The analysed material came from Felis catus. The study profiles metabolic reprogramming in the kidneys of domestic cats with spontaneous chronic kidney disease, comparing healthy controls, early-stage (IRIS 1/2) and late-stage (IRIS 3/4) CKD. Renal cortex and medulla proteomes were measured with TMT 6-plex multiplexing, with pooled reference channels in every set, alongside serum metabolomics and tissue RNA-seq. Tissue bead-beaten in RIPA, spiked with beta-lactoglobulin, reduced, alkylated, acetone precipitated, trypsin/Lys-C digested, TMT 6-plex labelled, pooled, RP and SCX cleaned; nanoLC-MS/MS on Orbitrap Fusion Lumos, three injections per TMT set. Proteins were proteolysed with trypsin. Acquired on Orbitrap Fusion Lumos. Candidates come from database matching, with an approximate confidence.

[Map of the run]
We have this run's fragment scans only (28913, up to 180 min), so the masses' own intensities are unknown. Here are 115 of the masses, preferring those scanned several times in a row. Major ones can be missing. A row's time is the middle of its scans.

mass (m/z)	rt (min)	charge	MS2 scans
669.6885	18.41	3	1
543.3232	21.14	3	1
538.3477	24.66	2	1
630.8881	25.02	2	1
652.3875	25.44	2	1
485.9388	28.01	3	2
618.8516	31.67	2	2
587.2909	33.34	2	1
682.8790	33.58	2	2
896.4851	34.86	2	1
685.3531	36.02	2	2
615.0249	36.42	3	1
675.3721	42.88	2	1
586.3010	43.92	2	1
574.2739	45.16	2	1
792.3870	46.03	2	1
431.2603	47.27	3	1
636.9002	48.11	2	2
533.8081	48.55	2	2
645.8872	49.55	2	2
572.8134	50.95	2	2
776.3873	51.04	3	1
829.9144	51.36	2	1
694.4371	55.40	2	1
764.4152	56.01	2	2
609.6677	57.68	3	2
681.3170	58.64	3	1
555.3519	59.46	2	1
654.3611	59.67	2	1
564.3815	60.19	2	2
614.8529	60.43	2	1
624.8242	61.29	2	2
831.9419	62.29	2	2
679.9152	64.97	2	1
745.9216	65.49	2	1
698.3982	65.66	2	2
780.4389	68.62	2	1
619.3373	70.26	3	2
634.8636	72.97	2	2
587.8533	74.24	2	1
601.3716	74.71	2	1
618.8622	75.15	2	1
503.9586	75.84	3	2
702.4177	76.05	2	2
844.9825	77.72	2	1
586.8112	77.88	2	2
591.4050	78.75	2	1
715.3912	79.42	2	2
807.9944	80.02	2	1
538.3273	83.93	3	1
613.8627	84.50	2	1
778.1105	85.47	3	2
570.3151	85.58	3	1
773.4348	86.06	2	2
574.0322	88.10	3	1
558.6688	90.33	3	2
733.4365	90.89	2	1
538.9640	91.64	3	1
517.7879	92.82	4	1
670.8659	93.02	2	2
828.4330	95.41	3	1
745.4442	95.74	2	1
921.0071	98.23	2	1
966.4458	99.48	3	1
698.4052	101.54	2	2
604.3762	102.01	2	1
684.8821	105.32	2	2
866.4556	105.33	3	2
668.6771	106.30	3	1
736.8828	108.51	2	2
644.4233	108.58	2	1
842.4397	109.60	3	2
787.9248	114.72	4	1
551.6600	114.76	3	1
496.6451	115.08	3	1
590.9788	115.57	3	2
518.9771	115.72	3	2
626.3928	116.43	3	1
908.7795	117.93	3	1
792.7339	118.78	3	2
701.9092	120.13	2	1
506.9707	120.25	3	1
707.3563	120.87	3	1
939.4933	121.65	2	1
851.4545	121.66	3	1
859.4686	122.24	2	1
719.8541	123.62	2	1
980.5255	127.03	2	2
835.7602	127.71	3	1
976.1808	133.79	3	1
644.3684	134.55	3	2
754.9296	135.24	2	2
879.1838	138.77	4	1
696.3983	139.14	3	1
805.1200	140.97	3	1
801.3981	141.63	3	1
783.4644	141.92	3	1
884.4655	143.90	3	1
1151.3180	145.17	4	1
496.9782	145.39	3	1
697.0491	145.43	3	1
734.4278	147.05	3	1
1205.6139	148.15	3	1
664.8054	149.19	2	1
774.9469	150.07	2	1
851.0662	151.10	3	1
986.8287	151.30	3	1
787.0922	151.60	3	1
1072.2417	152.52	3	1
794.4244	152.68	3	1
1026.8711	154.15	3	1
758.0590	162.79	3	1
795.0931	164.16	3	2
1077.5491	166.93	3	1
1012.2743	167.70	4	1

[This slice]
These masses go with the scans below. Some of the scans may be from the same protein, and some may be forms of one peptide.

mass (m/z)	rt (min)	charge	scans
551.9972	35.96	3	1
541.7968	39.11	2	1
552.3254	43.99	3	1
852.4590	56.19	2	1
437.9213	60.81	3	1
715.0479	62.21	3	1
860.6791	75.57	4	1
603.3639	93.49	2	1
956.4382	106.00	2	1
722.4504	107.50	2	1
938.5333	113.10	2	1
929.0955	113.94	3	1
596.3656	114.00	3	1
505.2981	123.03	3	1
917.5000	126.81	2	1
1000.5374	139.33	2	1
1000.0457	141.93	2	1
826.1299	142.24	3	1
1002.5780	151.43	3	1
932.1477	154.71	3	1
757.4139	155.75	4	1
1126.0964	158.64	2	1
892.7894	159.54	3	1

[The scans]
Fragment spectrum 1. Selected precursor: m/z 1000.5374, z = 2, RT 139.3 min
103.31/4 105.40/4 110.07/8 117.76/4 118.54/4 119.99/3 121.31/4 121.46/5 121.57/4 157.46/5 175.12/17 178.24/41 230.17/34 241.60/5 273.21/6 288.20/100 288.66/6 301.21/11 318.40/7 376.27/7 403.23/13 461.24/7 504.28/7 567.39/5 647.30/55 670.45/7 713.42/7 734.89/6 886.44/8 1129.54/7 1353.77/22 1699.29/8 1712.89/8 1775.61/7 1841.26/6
Interpreted peaks: 175.12 y1 | 230.17 cleaved tag | 273.21 a1 | 288.20 y2 | 301.21 b1 | 403.23 y3 | 461.24 b2 | 504.28 a3 | 647.30 b4 | 734.89 y14^2+ | 886.44 b7 | 1129.54 b10 | 1353.77 y13 | 1712.89 b15
Putative peptide: [+229.1629]-AC[+57.0215]ADPAAGSVILLEN[+0.9840]LR (0.99)
From: Phosphoglycerate kinase (PGK1, A0ABI7VS79)

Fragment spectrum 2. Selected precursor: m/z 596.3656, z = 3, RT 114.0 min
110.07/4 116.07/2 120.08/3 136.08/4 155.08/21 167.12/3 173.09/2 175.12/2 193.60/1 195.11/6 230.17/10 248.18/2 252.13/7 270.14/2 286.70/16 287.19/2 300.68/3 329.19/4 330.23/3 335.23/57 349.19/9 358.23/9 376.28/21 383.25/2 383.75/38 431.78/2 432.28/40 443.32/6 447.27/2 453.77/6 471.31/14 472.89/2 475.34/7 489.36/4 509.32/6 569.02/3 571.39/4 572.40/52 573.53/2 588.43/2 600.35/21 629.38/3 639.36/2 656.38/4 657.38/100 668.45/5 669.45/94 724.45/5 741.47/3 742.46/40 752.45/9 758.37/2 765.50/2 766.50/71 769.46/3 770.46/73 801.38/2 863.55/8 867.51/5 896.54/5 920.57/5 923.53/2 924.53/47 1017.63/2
Interpreted peaks: 155.08 int(PG) | 167.12 int(PP-CO) | 195.11 int(PP) | 230.17 cleaved tag | 252.13 int(PGP) | 286.70 y3^2+ | 287.19 b1 | 330.23 a2 | 335.23 y4^2+ | 349.19 int(PGPP) | 358.23 b2 | 376.28 y1 | 383.75 y5^2+ | 432.28 y6^2+ | 443.32 a3 | 471.31 b3 | 475.34 y2 | 509.32 y8^2+ | 572.40 y3 | 600.35 b4 | 629.38 a5 | 639.36 b5-H2O | 657.38 b5 | 669.45 y4 | 742.46 a6 | 752.45 b6-H2O | 766.50 y5 | 770.46 b6 | 863.55 y6 | 867.51 b7 | 896.54 a8 | 920.57 y7 | 924.53 b8 | 1017.63 y8
Putative peptide: [+229.1629]-GALEGLPGPPPPVK[+229.1629] (0.99)
From: Xaa-Arg dipeptidase (PM20D2, A0ABI7XM68)

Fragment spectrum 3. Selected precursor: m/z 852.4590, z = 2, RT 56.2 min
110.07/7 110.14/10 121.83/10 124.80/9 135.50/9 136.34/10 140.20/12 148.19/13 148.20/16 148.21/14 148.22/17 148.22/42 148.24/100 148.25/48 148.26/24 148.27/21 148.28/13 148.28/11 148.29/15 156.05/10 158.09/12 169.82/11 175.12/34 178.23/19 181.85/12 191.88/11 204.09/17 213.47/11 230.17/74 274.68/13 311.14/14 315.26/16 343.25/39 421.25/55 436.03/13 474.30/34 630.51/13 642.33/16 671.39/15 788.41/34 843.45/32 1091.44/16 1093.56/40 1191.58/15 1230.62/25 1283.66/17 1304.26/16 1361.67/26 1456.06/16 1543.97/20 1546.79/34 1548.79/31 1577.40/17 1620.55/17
Interpreted peaks: 158.09 y1-NH3 | 175.12 y1 | 230.17 cleaved tag | 315.26 a1 | 343.25 b1 | 421.25 y3 | 474.30 b2 | 642.33 b9^2+ | 843.45 precursor-H2O^2+ | 1093.56 y9 | 1230.62 y10 | 1283.66 b9 | 1361.67 y11
Putative peptide: [+229.1629]-LMHTQQTVDFVR (0.90)
From: Inositol oxygenase (MIOX, A0ABI7ZJD1)

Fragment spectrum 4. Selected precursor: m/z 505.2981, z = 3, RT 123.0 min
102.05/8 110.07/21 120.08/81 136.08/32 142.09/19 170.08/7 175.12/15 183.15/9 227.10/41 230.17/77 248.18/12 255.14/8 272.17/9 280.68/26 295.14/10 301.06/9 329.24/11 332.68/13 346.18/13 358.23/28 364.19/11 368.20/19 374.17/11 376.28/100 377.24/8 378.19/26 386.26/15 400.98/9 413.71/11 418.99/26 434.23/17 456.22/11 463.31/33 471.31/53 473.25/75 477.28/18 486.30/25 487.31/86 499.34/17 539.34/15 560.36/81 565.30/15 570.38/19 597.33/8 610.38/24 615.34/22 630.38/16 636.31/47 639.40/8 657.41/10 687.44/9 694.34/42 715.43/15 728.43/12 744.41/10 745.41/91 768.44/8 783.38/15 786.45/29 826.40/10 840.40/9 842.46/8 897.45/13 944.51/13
Interpreted peaks: 102.05 Imm-E | 175.12 y1 | 230.17 cleaved tag | 255.14 y2-NH3 | 272.17 y2 | 358.23 b1 | 471.31 b2 | 486.30 y4 | 570.38 b3 | 597.33 y5-H2O | 615.34 y5 | 639.40 b4-H2O | 657.41 b4 | 728.43 y6 | 768.44 b5-H2O | 786.45 b5 | 944.51 y8
Putative peptide: [+229.1629]-QLVSELETLPR (0.99)
From: Coiled-coil domain-containing protein 22 (CCDC22, A0ABI7W8B4)

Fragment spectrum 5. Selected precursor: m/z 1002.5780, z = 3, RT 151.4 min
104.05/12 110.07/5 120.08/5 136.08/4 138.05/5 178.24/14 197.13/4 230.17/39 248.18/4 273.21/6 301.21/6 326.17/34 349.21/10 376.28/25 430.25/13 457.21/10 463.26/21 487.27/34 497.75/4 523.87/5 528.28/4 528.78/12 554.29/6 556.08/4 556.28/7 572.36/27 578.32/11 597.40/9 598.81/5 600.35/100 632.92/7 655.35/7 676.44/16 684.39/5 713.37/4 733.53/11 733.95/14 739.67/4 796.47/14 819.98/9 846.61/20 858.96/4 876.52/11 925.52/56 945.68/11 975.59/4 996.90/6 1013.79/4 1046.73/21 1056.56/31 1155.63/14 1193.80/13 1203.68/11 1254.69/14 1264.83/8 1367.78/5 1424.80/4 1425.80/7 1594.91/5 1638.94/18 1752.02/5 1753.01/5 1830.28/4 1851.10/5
Interpreted peaks: 104.05 Imm-M | 120.08 Imm-F | 197.13 int(PV) | 230.17 cleaved tag | 273.21 a1 | 301.21 b1 | 326.17 int(PVE) | 376.28 y1 | 430.25 b2 | 457.21 int(PVEM) | 487.27 b3 | 523.87 y5^2+ | 556.28 int(PVEMV) | 572.36 a4 | 597.40 y6^2+ | 600.35 b4 | 632.92 y7^2+ | 655.35 int(PVEMVV) | 676.44 y8^2+ | 733.53 y2 | 733.95 y9^2+ | 796.47 b6 | 819.98 y11^2+ | 846.61 y3 | 876.52 y12^2+ | 925.52 b7 | 945.68 y4 | 975.59 y14^2+ | 996.90 precursor-NH3^3+ | 1046.73 y5 | 1056.56 b8 | 1155.63 b9 | 1193.80 y6 | 1203.68 y18^2+ | 1254.69 b10 | 1264.83 y7 | 1367.78 b11 | 1424.80 b12 | 1425.80 b12 isotope | 1638.94 y11 | 1752.02 y12 | 1851.10 y13
Putative peptide: [+229.1629]-AEGIPVEMVVIGDDSAFTVLK[+229.1629]K[+229.1629] (0.99)
From: Triokinase/FMN cyclase (TKFC, A0ABI8ABE6)

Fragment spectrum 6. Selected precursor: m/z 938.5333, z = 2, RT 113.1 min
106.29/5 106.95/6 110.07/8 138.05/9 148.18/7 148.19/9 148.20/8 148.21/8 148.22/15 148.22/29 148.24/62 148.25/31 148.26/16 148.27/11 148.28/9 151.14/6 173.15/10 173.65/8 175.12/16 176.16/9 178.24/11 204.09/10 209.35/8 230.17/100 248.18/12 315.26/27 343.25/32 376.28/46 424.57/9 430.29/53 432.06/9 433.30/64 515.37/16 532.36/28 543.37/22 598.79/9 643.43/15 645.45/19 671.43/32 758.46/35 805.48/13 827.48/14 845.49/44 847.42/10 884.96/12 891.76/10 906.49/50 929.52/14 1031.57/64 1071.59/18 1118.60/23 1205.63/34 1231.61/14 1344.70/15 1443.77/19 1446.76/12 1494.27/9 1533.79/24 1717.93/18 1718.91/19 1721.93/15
Interpreted peaks: 230.17 cleaved tag | 315.26 a1 | 343.25 b1 | 376.28 y1 | 430.29 b2 | 433.30 y2 | 515.37 a3 | 532.36 y3 | 543.37 b3 | 643.43 a4 | 645.45 y4 | 671.43 b4 | 758.46 b5 | 805.48 y5 | 827.48 b6-H2O | 845.49 b6 | 929.52 precursor-H2O^2+ | 1031.57 y7 | 1071.59 b8 | 1118.60 y8 | 1205.63 y9 | 1231.61 b9 | 1344.70 b10 | 1443.77 b11
Putative peptide: [+229.1629]-LSIQSSPEC[+57.0215]IVGK[+229.1629] (0.99)
From: Transglutaminase-like domain-containing protein (F13A1, A0ABI7ZRT8)

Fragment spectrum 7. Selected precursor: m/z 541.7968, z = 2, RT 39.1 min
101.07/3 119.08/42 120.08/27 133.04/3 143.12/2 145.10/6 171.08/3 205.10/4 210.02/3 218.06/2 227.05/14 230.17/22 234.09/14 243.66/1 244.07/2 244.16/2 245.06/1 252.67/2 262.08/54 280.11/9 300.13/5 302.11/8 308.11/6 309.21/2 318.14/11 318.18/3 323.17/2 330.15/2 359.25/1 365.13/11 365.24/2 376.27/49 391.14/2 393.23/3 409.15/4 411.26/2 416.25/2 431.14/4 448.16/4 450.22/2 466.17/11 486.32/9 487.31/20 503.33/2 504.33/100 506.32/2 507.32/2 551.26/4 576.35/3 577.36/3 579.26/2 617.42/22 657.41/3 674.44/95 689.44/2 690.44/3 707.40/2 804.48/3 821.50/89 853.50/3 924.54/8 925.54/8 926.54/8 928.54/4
Interpreted peaks: 101.07 Imm-Q | 120.08 Imm-F | 133.04 Imm-C(cam) | 205.10 int(FG) | 230.17 cleaved tag | 234.09 a2 | 244.07 b2-H2O | 262.08 b2 | 280.11 int(C[+57.0215]F-CO) | 308.11 int(C[+57.0215]F) | 318.18 int(FGI) | 359.25 y1-NH3 | 365.13 int(C[+57.0215]FG) | 376.27 y1 | 391.14 b3-H2O | 409.15 b3 | 411.26 y5^2+ | 448.16 b4-H2O | 466.17 b4 | 486.32 y2-H2O | 487.31 y2-NH3 | 504.33 y2 | 551.26 a5 | 579.26 b5 | 617.42 y3 | 657.41 y4-NH3 | 674.44 y4 | 804.48 y5-NH3 | 821.50 y5
Putative peptide: TC[+57.0215]FGIQK[+229.1629] (0.98)
From: Sulfotransferase (LOC101091113, A0ABI7XJ22)

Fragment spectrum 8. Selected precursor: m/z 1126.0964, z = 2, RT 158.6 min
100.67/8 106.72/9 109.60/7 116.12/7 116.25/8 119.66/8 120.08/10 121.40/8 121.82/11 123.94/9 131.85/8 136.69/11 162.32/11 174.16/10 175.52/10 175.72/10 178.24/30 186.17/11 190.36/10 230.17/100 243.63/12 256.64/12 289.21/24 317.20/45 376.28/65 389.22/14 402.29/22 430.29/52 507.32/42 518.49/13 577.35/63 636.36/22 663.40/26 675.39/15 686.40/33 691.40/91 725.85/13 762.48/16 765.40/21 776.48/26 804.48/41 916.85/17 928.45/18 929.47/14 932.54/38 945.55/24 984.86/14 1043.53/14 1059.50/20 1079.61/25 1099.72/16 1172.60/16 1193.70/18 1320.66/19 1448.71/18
Interpreted peaks: 120.08 Imm-F | 230.17 cleaved tag | 289.21 a1 | 317.20 b1 | 376.28 y1 | 389.22 int(IQF) | 402.29 a2 | 430.29 b2 | 507.32 y2 | 577.35 b3 | 636.36 y3 | 663.40 a4 | 691.40 b4 | 765.40 y4 | 776.48 a5 | 804.48 b5 | 928.45 y5 | 932.54 b6 | 1059.50 y6 | 1079.61 b7
Putative peptide: [+229.1629]-SLFNIQFLMYEEMK[+229.1629] (0.99)
From: Sulfotransferase (LOC101091113, A0ABI7XJ22)

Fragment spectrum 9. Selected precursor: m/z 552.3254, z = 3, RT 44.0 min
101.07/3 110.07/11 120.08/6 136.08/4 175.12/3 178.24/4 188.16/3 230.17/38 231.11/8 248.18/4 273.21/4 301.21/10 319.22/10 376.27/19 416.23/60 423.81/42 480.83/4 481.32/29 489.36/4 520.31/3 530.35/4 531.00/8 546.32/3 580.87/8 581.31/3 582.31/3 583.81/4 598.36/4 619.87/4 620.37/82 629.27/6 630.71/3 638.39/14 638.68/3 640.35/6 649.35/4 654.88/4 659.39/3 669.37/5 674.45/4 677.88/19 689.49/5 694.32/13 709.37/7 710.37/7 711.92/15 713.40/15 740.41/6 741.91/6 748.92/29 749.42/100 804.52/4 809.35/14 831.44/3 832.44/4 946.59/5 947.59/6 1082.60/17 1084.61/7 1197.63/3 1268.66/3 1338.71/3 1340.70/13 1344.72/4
Interpreted peaks: 136.08 Imm-Y | 230.17 cleaved tag | 273.21 a1 | 301.21 b1 | 376.27 y1 | 416.23 b2 | 423.81 y3^2+ | 481.32 y4^2+ | 489.36 y2 | 546.32 precursor-H2O^3+ | 583.81 b6^2+ | 620.37 y6^2+ | 640.35 b7^2+ | 669.37 y7-NH3^2+ | 677.88 y7^2+ | 694.32 b4 | 809.35 b5
Putative peptide: [+229.1629]-AN[+0.9840]YDDK[+229.1629]LK[+229.1629] (0.99)
From: Sulfotransferase (LOC101091113, A0ABI7XJ22)

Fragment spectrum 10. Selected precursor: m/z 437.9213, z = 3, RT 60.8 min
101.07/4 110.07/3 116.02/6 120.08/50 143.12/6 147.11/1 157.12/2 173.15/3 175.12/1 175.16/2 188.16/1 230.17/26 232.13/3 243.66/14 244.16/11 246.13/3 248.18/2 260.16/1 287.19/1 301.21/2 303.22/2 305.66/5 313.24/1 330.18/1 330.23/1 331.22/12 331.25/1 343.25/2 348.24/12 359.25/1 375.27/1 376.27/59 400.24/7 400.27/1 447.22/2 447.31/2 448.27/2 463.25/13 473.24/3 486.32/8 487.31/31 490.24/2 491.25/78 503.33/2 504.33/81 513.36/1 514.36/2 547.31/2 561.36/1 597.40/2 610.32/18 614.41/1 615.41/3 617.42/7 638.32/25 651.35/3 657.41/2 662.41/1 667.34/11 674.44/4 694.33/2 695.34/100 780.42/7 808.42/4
Relative to scan 7, this peptide measures about 229.16 Da heavier. Recurring here: that scan's y1, y2, y3 and y4. Shifted by that mass: that scan's b2 to 491.25, b3 to 638.32, b4 to 695.34, b5 to 808.42.
Interpreted peaks: 101.07 Imm-Q | 120.08 Imm-F | 230.17 cleaved tag | 244.16 y2-NH3^2+ | 303.22 a1 | 331.22 b1 | 359.25 y1-NH3 | 376.27 y1 | 463.25 a2 | 473.24 b2-H2O | 486.32 y2-H2O | 487.31 y2-NH3 | 491.25 b2 | 504.33 y2 | 610.32 a3 | 617.42 y3 | 638.32 b3 | 657.41 y4-NH3 | 667.34 a4 | 674.44 y4 | 695.34 b4 | 780.42 a5 | 808.42 b5
Putative peptide: [+229.1629]-TC[+57.0215]FGIQK[+229.1629] (0.99)
From: Sulfotransferase (LOC101091113, A0ABI7XJ22)

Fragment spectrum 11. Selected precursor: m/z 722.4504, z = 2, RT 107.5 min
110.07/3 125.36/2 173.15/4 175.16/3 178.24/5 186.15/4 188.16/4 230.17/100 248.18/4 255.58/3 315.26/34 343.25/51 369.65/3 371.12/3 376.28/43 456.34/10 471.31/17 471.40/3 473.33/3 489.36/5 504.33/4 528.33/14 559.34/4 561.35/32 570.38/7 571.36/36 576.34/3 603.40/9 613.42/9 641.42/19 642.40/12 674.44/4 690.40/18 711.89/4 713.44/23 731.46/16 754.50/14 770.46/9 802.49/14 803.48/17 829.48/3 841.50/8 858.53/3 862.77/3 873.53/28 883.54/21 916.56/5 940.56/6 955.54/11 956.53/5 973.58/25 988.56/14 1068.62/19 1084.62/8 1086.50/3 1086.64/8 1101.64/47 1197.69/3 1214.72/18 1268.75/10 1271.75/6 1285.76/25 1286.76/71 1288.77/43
Interpreted peaks: 230.17 cleaved tag | 315.26 a1 | 343.25 b1 | 376.28 y1 | 456.34 b2 | 489.36 y2 | 571.36 b3 | 603.40 y3 | 642.40 b4 | 674.44 y4 | 713.44 b5 | 731.46 y5 | 770.46 b6 | 802.49 y6 | 841.50 b7 | 873.53 y7 | 955.54 b8 | 988.56 y8 | 1068.62 b9 | 1084.62 y9-NH3 | 1101.64 y9
Putative peptide: [+229.1629]-LLDAAGANLK[+229.1629] (0.99)
From: Glyoxylate and hydroxypyruvate reductase (GRHPR, A0ABI7WQ12)

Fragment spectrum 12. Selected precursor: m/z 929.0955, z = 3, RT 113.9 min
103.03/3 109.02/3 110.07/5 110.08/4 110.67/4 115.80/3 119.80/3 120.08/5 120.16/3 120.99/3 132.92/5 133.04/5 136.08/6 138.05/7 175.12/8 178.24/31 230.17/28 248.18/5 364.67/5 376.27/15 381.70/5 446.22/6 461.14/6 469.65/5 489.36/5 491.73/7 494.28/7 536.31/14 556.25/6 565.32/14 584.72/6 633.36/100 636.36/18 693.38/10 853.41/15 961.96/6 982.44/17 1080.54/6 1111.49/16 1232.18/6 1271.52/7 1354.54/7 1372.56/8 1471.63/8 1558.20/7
Interpreted peaks: 120.08 Imm-F | 133.04 Imm-C(cam) | 136.08 Imm-Y | 230.17 cleaved tag | 376.27 y1 | 494.28 b2 | 536.31 y2 | 565.32 b3 | 633.36 y3 | 636.36 b4 | 693.38 b5 | 853.41 b6 | 982.44 b7 | 1080.54 y7 | 1111.49 b8 | 1271.52 b9 | 1354.54 b10-H2O | 1372.56 b10 | 1471.63 b11
Putative peptide: [+229.1629]-TYAAGC[+57.0215]EEC[+57.0215]TVFSC[+57.0215]SSIPC[+57.0215]K[+229.1629] (0.99)
From: Metalloproteinase inhibitor 1 (TIMP1, A0ABI7W0N2)

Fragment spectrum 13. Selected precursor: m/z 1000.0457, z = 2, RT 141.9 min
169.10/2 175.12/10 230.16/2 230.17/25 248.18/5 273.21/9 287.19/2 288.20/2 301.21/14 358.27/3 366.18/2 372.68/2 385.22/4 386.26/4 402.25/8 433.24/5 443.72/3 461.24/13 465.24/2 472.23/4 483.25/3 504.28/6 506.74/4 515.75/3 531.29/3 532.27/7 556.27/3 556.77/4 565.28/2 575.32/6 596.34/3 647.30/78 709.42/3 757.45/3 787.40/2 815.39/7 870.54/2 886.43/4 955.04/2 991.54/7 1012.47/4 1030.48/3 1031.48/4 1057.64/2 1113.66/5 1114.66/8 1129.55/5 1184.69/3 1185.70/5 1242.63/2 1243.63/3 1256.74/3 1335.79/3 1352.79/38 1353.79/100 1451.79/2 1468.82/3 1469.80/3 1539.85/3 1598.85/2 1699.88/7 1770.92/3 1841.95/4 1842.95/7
Relative to scan 1, the neutral mass is about 0.98 Da lighter. Recurring here: that scan's b1, b2, b4, b7, b10, y1 and y2. Shifted by that mass: that scan's y3 to 402.25, y13 to 1352.79.
Interpreted peaks: 169.10 int(PA) | 175.12 y1 | 230.17 cleaved tag | 273.21 a1 | 288.20 y2 | 301.21 b1 | 385.22 y3-NH3 | 402.25 y3 | 433.24 a2 | 461.24 b2 | 483.25 int(PAAGSV) | 504.28 a3 | 531.29 y4 | 532.27 b3 | 647.30 b4 | 757.45 y6 | 787.40 a6 | 815.39 b6 | 870.54 y7 | 886.43 b7 | 991.54 precursor-NH3^2+ | 1012.47 b9-H2O | 1030.48 b9 | 1113.66 y10 | 1129.55 b10 | 1184.69 y11 | 1242.63 b11 | 1243.63 b11 isotope | 1352.79 y13
Putative peptide: [+229.1629]-AC[+57.0215]ADPAAGSVILLENLR (0.99)
From: Phosphoglycerate kinase (PGK1, A0ABI7VS79)

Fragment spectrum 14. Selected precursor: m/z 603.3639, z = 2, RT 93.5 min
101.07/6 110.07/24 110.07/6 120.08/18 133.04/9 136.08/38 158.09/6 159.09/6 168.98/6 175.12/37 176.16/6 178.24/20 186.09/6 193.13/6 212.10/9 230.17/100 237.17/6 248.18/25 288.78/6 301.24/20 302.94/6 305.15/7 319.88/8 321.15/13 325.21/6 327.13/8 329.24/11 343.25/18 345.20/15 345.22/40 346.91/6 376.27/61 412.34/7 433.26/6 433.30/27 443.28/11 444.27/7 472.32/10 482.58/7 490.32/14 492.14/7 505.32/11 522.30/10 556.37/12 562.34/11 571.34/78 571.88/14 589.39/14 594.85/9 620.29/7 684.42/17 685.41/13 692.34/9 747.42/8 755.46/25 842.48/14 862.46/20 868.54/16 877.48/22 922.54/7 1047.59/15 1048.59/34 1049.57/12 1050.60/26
Interpreted peaks: 101.07 Imm-Q | 136.08 Imm-Y | 158.09 y1-NH3 | 175.12 y1 | 230.17 cleaved tag | 301.24 a1 | 321.15 y2-NH3 | 329.24 b1 | 443.28 b2 | 522.30 y4 | 556.37 b3 | 594.85 precursor-NH3^2+ | 684.42 b4 | 755.46 b5 | 868.54 b6 | 877.48 y7
Putative peptide: [+229.1629]-VNLQALYR (0.99)
From: Receptor for retinol uptake STRA6 (STRA6, A0ABI7ZFD3)

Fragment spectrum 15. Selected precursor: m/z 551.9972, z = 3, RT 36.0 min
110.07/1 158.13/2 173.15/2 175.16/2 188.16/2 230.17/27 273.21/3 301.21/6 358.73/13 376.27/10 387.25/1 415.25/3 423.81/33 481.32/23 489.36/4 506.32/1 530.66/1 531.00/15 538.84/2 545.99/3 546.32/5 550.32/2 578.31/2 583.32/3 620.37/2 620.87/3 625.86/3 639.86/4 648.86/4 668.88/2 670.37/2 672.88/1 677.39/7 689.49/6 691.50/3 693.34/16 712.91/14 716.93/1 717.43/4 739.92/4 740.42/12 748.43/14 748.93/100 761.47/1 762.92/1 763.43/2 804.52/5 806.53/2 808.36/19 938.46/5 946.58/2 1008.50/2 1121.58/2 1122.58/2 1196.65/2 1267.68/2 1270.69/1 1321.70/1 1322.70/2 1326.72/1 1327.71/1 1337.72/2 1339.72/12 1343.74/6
Compared with scan 9, this peptide measures about 0.98 Da lighter. The peaks in common include that scan's b1, y1, y2, y3^2+, y4^2+ and y6^2+. Shifted by that mass, divided by the ion's charge: scan 9's b2 to 415.25, b4 to 693.34, b5 to 808.36, b6^2+ to 583.32, b7^2+ to 639.86.
Interpreted peaks: 230.17 cleaved tag | 273.21 a1 | 301.21 b1 | 376.27 y1 | 387.25 a2 | 415.25 b2 | 423.81 y3^2+ | 481.32 y4^2+ | 489.36 y2 | 538.84 y5^2+ | 545.99 precursor-H2O^3+ | 546.32 precursor-NH3^3+ | 550.32 a3 | 578.31 b3 | 583.32 b6^2+ | 620.37 y6^2+ | 620.87 y6^2+ isotope | 639.86 b7^2+ | 668.88 y7-NH3^2+ | 677.39 y7^2+ | 693.34 b4 | 808.36 b5
Putative peptide: [+229.1629]-ANYDDK[+229.1629]LK[+229.1629] (0.99)
From: Sulfotransferase (LOC101091113, A0ABI7XJ22)

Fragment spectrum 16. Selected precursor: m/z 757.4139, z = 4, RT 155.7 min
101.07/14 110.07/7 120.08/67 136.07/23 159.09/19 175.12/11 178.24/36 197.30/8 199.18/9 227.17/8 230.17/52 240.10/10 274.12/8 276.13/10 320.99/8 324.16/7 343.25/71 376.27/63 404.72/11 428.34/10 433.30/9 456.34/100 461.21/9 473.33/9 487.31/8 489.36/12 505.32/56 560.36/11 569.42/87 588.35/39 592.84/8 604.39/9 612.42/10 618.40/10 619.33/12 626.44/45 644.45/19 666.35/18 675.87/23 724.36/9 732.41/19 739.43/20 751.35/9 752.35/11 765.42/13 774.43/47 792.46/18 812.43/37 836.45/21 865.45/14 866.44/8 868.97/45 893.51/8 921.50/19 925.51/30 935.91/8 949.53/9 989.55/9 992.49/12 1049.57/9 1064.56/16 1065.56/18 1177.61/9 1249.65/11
Interpreted peaks: 101.07 Imm-Q | 110.07 Imm-H | 120.08 Imm-F | 136.07 Imm-Y | 159.09 Imm-W | 230.17 cleaved tag | 376.27 y1 | 560.36 a4 | 588.35 b4 | 619.33 y7^2+ | 675.87 y8^2+ | 732.41 y9^2+ | 774.43 b5 | 812.43 y10^2+ | 868.97 y11^2+ | 893.51 a6 | 921.50 b6 | 925.51 y12^2+ | 1049.57 b7 | 1177.61 b8
Putative peptide: [+229.1629]-SGTIWFQQILC[+57.0215]LIYFEEHRK[+229.1629] (0.99)
From: Sulfotransferase (LOC101091113, A0ABI7XJ22)

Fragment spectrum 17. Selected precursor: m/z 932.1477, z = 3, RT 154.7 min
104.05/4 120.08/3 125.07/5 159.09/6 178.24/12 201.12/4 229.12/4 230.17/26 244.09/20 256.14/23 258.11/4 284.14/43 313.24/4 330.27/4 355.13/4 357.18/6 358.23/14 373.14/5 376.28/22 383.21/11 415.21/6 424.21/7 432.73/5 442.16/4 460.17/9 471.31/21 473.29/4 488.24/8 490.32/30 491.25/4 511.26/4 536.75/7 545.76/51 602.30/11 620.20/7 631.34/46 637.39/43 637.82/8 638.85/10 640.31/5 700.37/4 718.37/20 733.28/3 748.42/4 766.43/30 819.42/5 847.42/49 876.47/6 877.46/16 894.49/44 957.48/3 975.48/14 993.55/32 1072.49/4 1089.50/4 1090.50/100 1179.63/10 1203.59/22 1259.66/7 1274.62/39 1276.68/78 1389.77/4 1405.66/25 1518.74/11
Interpreted peaks: 104.05 Imm-M | 120.08 Imm-F | 159.09 Imm-W | 201.12 int(DL-CO) | 229.12 int(DL) | 230.17 cleaved tag | 244.09 int(QD) | 256.14 int(PW-CO) | 258.11 int(EQ) | 284.14 int(PW) | 355.13 int(EQD-H2O) | 357.18 int(QDL) | 358.23 b1 | 373.14 int(EQD) | 376.28 y1 | 383.21 int(PWV) | 460.17 int(SEQD) | 471.31 b2 | 473.29 y2-NH3 | 490.32 y2 | 511.26 int(PWVQ) | 631.34 b3 | 637.39 y3 | 638.85 y8^2+ | 640.31 int(PWVQE) | 700.37 b4-H2O | 718.37 b4 | 748.42 y4-H2O | 766.43 y4 | 819.42 a5 | 847.42 b5 | 876.47 y5-H2O | 877.46 y5-NH3 | 894.49 y5 | 975.48 b6 | 993.55 y6 | 1072.49 b7-H2O | 1090.50 b7 | 1179.63 y7 | 1203.59 b8 | 1259.66 y8-NH3 | 1274.62 b9 | 1276.68 y8 | 1389.77 y9 | 1405.66 b10 | 1518.74 b11
Putative peptide: [+229.1629]-QLC[+57.0215]SEQDLAMLPWVQEFNK[+229.1629] (0.99)
From: Inositol oxygenase (MIOX, A0ABI7ZJD1)

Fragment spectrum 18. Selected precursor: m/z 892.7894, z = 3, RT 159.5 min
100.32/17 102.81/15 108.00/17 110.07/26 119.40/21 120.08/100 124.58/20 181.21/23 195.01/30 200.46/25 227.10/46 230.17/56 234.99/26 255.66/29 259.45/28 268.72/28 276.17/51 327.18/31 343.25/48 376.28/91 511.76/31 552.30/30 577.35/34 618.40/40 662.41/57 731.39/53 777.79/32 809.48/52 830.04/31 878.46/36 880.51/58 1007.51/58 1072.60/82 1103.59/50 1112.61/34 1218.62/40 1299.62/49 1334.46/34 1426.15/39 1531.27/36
Interpreted peaks: 120.08 Imm-F | 230.17 cleaved tag | 343.25 b1 | 376.28 y1 | 618.40 y3 | 731.39 b4 | 878.46 b5 | 1007.51 b6 | 1072.60 y7
Putative peptide: [+229.1629]-IMQEFESDTFFPEIDLEK[+229.1629] (0.90)
From: Dihydrofolate reductase (DHFR, A0ABI7YZ00)

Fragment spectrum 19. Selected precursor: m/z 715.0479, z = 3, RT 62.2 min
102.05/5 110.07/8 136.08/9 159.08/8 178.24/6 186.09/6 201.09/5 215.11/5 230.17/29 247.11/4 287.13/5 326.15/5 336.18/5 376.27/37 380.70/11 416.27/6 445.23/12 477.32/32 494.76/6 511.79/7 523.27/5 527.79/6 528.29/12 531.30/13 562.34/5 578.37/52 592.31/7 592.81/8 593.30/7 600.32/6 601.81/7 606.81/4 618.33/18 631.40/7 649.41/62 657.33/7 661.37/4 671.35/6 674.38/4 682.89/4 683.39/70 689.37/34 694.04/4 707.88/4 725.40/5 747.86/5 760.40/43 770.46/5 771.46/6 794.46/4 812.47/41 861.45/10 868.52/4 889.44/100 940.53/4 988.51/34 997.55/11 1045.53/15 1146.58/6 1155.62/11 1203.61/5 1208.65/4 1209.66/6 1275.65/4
Interpreted peaks: 102.05 Imm-E | 136.08 Imm-Y | 159.08 int(SA) | 186.09 int(GQ) | 201.09 int(AE) | 230.17 cleaved tag | 287.13 int(TGQ) | 376.27 y1 | 477.32 y2 | 531.30 b3 | 578.37 y3 | 600.32 b4-H2O | 618.33 b4 | 631.40 y4-H2O | 649.41 y4 | 661.37 a5 | 671.35 b5-H2O | 689.37 b5 | 760.40 b6 | 794.46 y5-H2O | 812.47 y5 | 861.45 a7 | 889.44 b7 | 940.53 y6 | 988.51 b8 | 997.55 y7 | 1045.53 b9 | 1146.58 b10 | 1155.62 y9 | 1203.61 b11
Putative peptide: [+229.1629]-DSVSAAEVGTGQYATTK[+229.1629] (0.99)
From: FERM domain-containing protein (EPB41L3, A0ABI7W948)

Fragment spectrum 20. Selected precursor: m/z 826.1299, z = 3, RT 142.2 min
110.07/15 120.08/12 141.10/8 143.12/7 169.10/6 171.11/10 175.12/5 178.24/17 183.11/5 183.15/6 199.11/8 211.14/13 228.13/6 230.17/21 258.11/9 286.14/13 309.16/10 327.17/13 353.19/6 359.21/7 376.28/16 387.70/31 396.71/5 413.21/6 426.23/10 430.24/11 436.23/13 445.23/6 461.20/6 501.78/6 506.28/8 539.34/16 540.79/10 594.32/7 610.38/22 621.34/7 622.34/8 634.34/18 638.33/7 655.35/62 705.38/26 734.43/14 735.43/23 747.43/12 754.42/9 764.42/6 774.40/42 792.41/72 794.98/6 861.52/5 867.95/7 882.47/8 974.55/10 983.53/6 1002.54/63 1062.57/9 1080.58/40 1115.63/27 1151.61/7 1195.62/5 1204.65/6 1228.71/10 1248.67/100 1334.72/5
Interpreted peaks: 120.08 Imm-F | 141.10 int(PA-CO) | 169.10 int(PA) | 171.11 int(PT-CO) | 175.12 y1 | 183.15 int(PL-CO) | 199.11 int(PT) | 211.14 int(PL) | 228.13 int(QV) | 230.17 cleaved tag | 309.16 int(PTQ-H2O) | 327.17 int(PTQ) | 359.21 b1 | 413.21 y4-NH3 | 426.23 int(PTQV) | 430.24 y4 | 506.28 b2 | 540.79 y10^2+ | 594.32 int(PAPTQV) | 634.34 b3 | 638.33 y6-NH3 | 655.35 y6 | 705.38 b4 | 754.42 y7 | 764.42 a5 | 774.40 b5-H2O | 792.41 b5 | 882.47 y8 | 974.55 a7 | 983.53 y9 | 1002.54 b7 | 1062.57 y10-H2O | 1080.58 y10 | 1115.63 b8 | 1151.61 y11 | 1228.71 b9 | 1248.67 y12
Putative peptide: [+229.1629]-EFQASPLLLPAPTQVPQPTGR (0.99)
From: Coiled-coil domain-containing protein 22 (CCDC22, A0ABI7W8B4)

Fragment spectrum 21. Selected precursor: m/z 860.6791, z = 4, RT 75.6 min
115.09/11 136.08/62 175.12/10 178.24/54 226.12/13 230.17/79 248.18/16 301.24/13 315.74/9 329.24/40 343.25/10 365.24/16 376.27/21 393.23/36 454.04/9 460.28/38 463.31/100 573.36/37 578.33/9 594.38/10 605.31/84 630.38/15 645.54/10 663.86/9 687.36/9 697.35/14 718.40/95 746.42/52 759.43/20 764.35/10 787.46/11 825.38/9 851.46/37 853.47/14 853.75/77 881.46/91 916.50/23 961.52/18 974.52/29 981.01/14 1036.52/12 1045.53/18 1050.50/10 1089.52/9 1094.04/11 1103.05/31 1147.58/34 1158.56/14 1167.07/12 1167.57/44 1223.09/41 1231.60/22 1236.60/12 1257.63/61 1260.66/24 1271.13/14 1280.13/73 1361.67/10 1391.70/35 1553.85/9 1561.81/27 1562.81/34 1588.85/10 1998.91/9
Interpreted peaks: 136.08 Imm-Y | 175.12 y1 | 226.12 int(PQ) | 230.17 cleaved tag | 365.24 a1 | 393.23 b1 | 605.31 b3 | 718.40 b4 | 853.47 a5 | 853.75 y17^3+ | 881.46 b5 | 916.50 y11^2+ | 981.01 y12^2+ | 1036.52 y13-H2O^2+ | 1045.53 y13^2+ | 1094.04 y14-H2O^2+ | 1103.05 y14^2+ | 1158.56 y15-H2O^2+ | 1167.57 y15^2+ | 1223.09 y16-NH3^2+ | 1231.60 y16^2+ | 1271.13 y17-H2O^2+ | 1280.13 y17^2+ | 1361.67 y18^2+
Putative peptide: [+229.1629]-YPDLYPQEDEEEEEEEK[+229.1629]K[+229.1629]PAER (0.99)
From: CHCH domain-containing protein (CHCHD4, A0ABI7XBE4)

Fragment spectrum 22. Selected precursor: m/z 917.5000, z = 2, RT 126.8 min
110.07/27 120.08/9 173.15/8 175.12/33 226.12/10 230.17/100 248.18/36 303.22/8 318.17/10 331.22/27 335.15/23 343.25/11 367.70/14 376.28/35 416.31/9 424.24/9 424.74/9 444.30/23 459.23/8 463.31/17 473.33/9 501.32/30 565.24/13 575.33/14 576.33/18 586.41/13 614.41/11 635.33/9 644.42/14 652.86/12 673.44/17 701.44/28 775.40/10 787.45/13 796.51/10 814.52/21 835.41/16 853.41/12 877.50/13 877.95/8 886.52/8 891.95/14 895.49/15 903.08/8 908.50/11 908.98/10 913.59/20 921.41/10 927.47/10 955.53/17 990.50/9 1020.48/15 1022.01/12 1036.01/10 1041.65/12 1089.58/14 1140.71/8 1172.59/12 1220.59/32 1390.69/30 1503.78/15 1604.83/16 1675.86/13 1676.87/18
Interpreted peaks: 175.12 y1 | 230.17 cleaved tag | 303.22 a1 | 331.22 b1 | 335.15 y2 | 416.31 a2 | 444.30 b2 | 473.33 a3 | 501.32 b3 | 565.24 y4 | 586.41 a4 | 614.41 b4 | 673.44 a5 | 701.44 b5 | 796.51 b6-H2O | 814.52 b6 | 908.50 precursor-H2O^2+ | 908.98 precursor-NH3^2+ | 913.59 b7 | 921.41 y7 | 1020.48 y8 | 1041.65 b8 | 1140.71 b9 | 1220.59 y10 | 1390.69 y12 | 1503.78 y13
Putative peptide: [+229.1629]-TLGISLVQVETEC[+57.0215]R (0.99)
From: Coiled-coil domain-containing protein 22 (CCDC22, A0ABI7W8B4)

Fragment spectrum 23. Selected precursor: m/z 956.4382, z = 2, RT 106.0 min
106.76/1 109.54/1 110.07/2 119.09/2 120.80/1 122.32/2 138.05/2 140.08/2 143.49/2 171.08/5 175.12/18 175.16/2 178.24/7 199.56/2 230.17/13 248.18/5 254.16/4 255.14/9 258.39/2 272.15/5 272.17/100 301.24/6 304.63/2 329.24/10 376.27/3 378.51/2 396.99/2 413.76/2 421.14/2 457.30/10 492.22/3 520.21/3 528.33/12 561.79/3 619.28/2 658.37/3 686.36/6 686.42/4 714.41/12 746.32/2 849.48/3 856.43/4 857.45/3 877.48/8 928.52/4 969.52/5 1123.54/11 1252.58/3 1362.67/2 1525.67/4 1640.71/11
Interpreted peaks: 175.12 y1 | 230.17 cleaved tag | 254.16 y2-H2O | 255.14 y2-NH3 | 272.17 y2 | 301.24 a1 | 329.24 b1 | 457.30 b2 | 528.33 b3 | 686.42 a4 | 714.41 b4 | 849.48 a5 | 877.48 b5 | 1123.54 b7 | 1252.58 b8 | 1525.67 b11 | 1640.71 b12
Putative peptide: [+229.1629]-VQAWYMDESADDPR (0.99)
From: Acireductone dioxygenase (ADI1, A0ABI7VQ95)

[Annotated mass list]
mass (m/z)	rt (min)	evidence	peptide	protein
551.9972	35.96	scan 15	[+229.1629]-ANYDDK[+229.1629]LK[+229.1629]	Sulfotransferase (A0ABI7XJ22)
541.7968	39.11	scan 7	TC[+57.0215]FGIQK[+229.1629]	Sulfotransferase (A0ABI7XJ22)
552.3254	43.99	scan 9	[+229.1629]-AN[+0.9840]YDDK[+229.1629]LK[+229.1629]	Sulfotransferase (A0ABI7XJ22)
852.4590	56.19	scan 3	[+229.1629]-LMHTQQTVDFVR	MIOX
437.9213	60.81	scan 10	[+229.1629]-TC[+57.0215]FGIQK[+229.1629]	Sulfotransferase (A0ABI7XJ22)
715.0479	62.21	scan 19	[+229.1629]-DSVSAAEVGTGQYATTK[+229.1629]	EPB41L3
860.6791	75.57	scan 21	[+229.1629]-YPDLYPQEDEEEEEEEK[+229.1629]K[+229.1629]PAER	CHCHD4
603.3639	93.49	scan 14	[+229.1629]-VNLQALYR	STRA6
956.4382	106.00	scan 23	[+229.1629]-VQAWYMDESADDPR	ADI1
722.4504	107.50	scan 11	[+229.1629]-LLDAAGANLK[+229.1629]	GRHPR
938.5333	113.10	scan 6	[+229.1629]-LSIQSSPEC[+57.0215]IVGK[+229.1629]	F13A1
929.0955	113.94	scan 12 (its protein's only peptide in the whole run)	[+229.1629]-TYAAGC[+57.0215]EEC[+57.0215]TVFSC[+57.0215]SSIPC[+57.0215]K[+229.1629]	TIMP1 (rests on one peptide)
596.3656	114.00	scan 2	[+229.1629]-GALEGLPGPPPPVK[+229.1629]	PM20D2
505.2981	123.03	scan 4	[+229.1629]-QLVSELETLPR	CCDC22
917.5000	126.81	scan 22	[+229.1629]-TLGISLVQVETEC[+57.0215]R	CCDC22
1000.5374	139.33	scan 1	[+229.1629]-AC[+57.0215]ADPAAGSVILLEN[+0.9840]LR	PGK1
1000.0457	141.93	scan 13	[+229.1629]-AC[+57.0215]ADPAAGSVILLENLR	PGK1
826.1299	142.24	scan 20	[+229.1629]-EFQASPLLLPAPTQVPQPTGR	CCDC22
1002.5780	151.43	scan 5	[+229.1629]-AEGIPVEMVVIGDDSAFTVLK[+229.1629]K[+229.1629]	TKFC
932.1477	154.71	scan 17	[+229.1629]-QLC[+57.0215]SEQDLAMLPWVQEFNK[+229.1629]	MIOX
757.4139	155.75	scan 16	[+229.1629]-SGTIWFQQILC[+57.0215]LIYFEEHRK[+229.1629]	Sulfotransferase (A0ABI7XJ22)
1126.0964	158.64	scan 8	[+229.1629]-SLFNIQFLMYEEMK[+229.1629]	Sulfotransferase (A0ABI7XJ22)
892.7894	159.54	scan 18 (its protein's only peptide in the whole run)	[+229.1629]-IMQEFESDTFFPEIDLEK[+229.1629]	DHFR (rests on one peptide)

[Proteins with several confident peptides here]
- Scans 3 and 17: 2 peptides of Inositol oxygenase (MIOX, A0ABI7ZJD1). These scans cover residues 46-57 and 233-251 of its 285 residues.
- Scans 4, 20 and 22: 3 peptides of Coiled-coil domain-containing protein 22 (CCDC22, A0ABI7W8B4). These scans cover residues 182-202, 357-370 and 476-486 of its 627 residues.
- Scans 7, 8, 9, 10, 15 and 16: 4 peptides of Sulfotransferase (LOC101091113, A0ABI7XJ22). These scans cover residues 64-83, 193-206 and 247-261 of its 308 residues.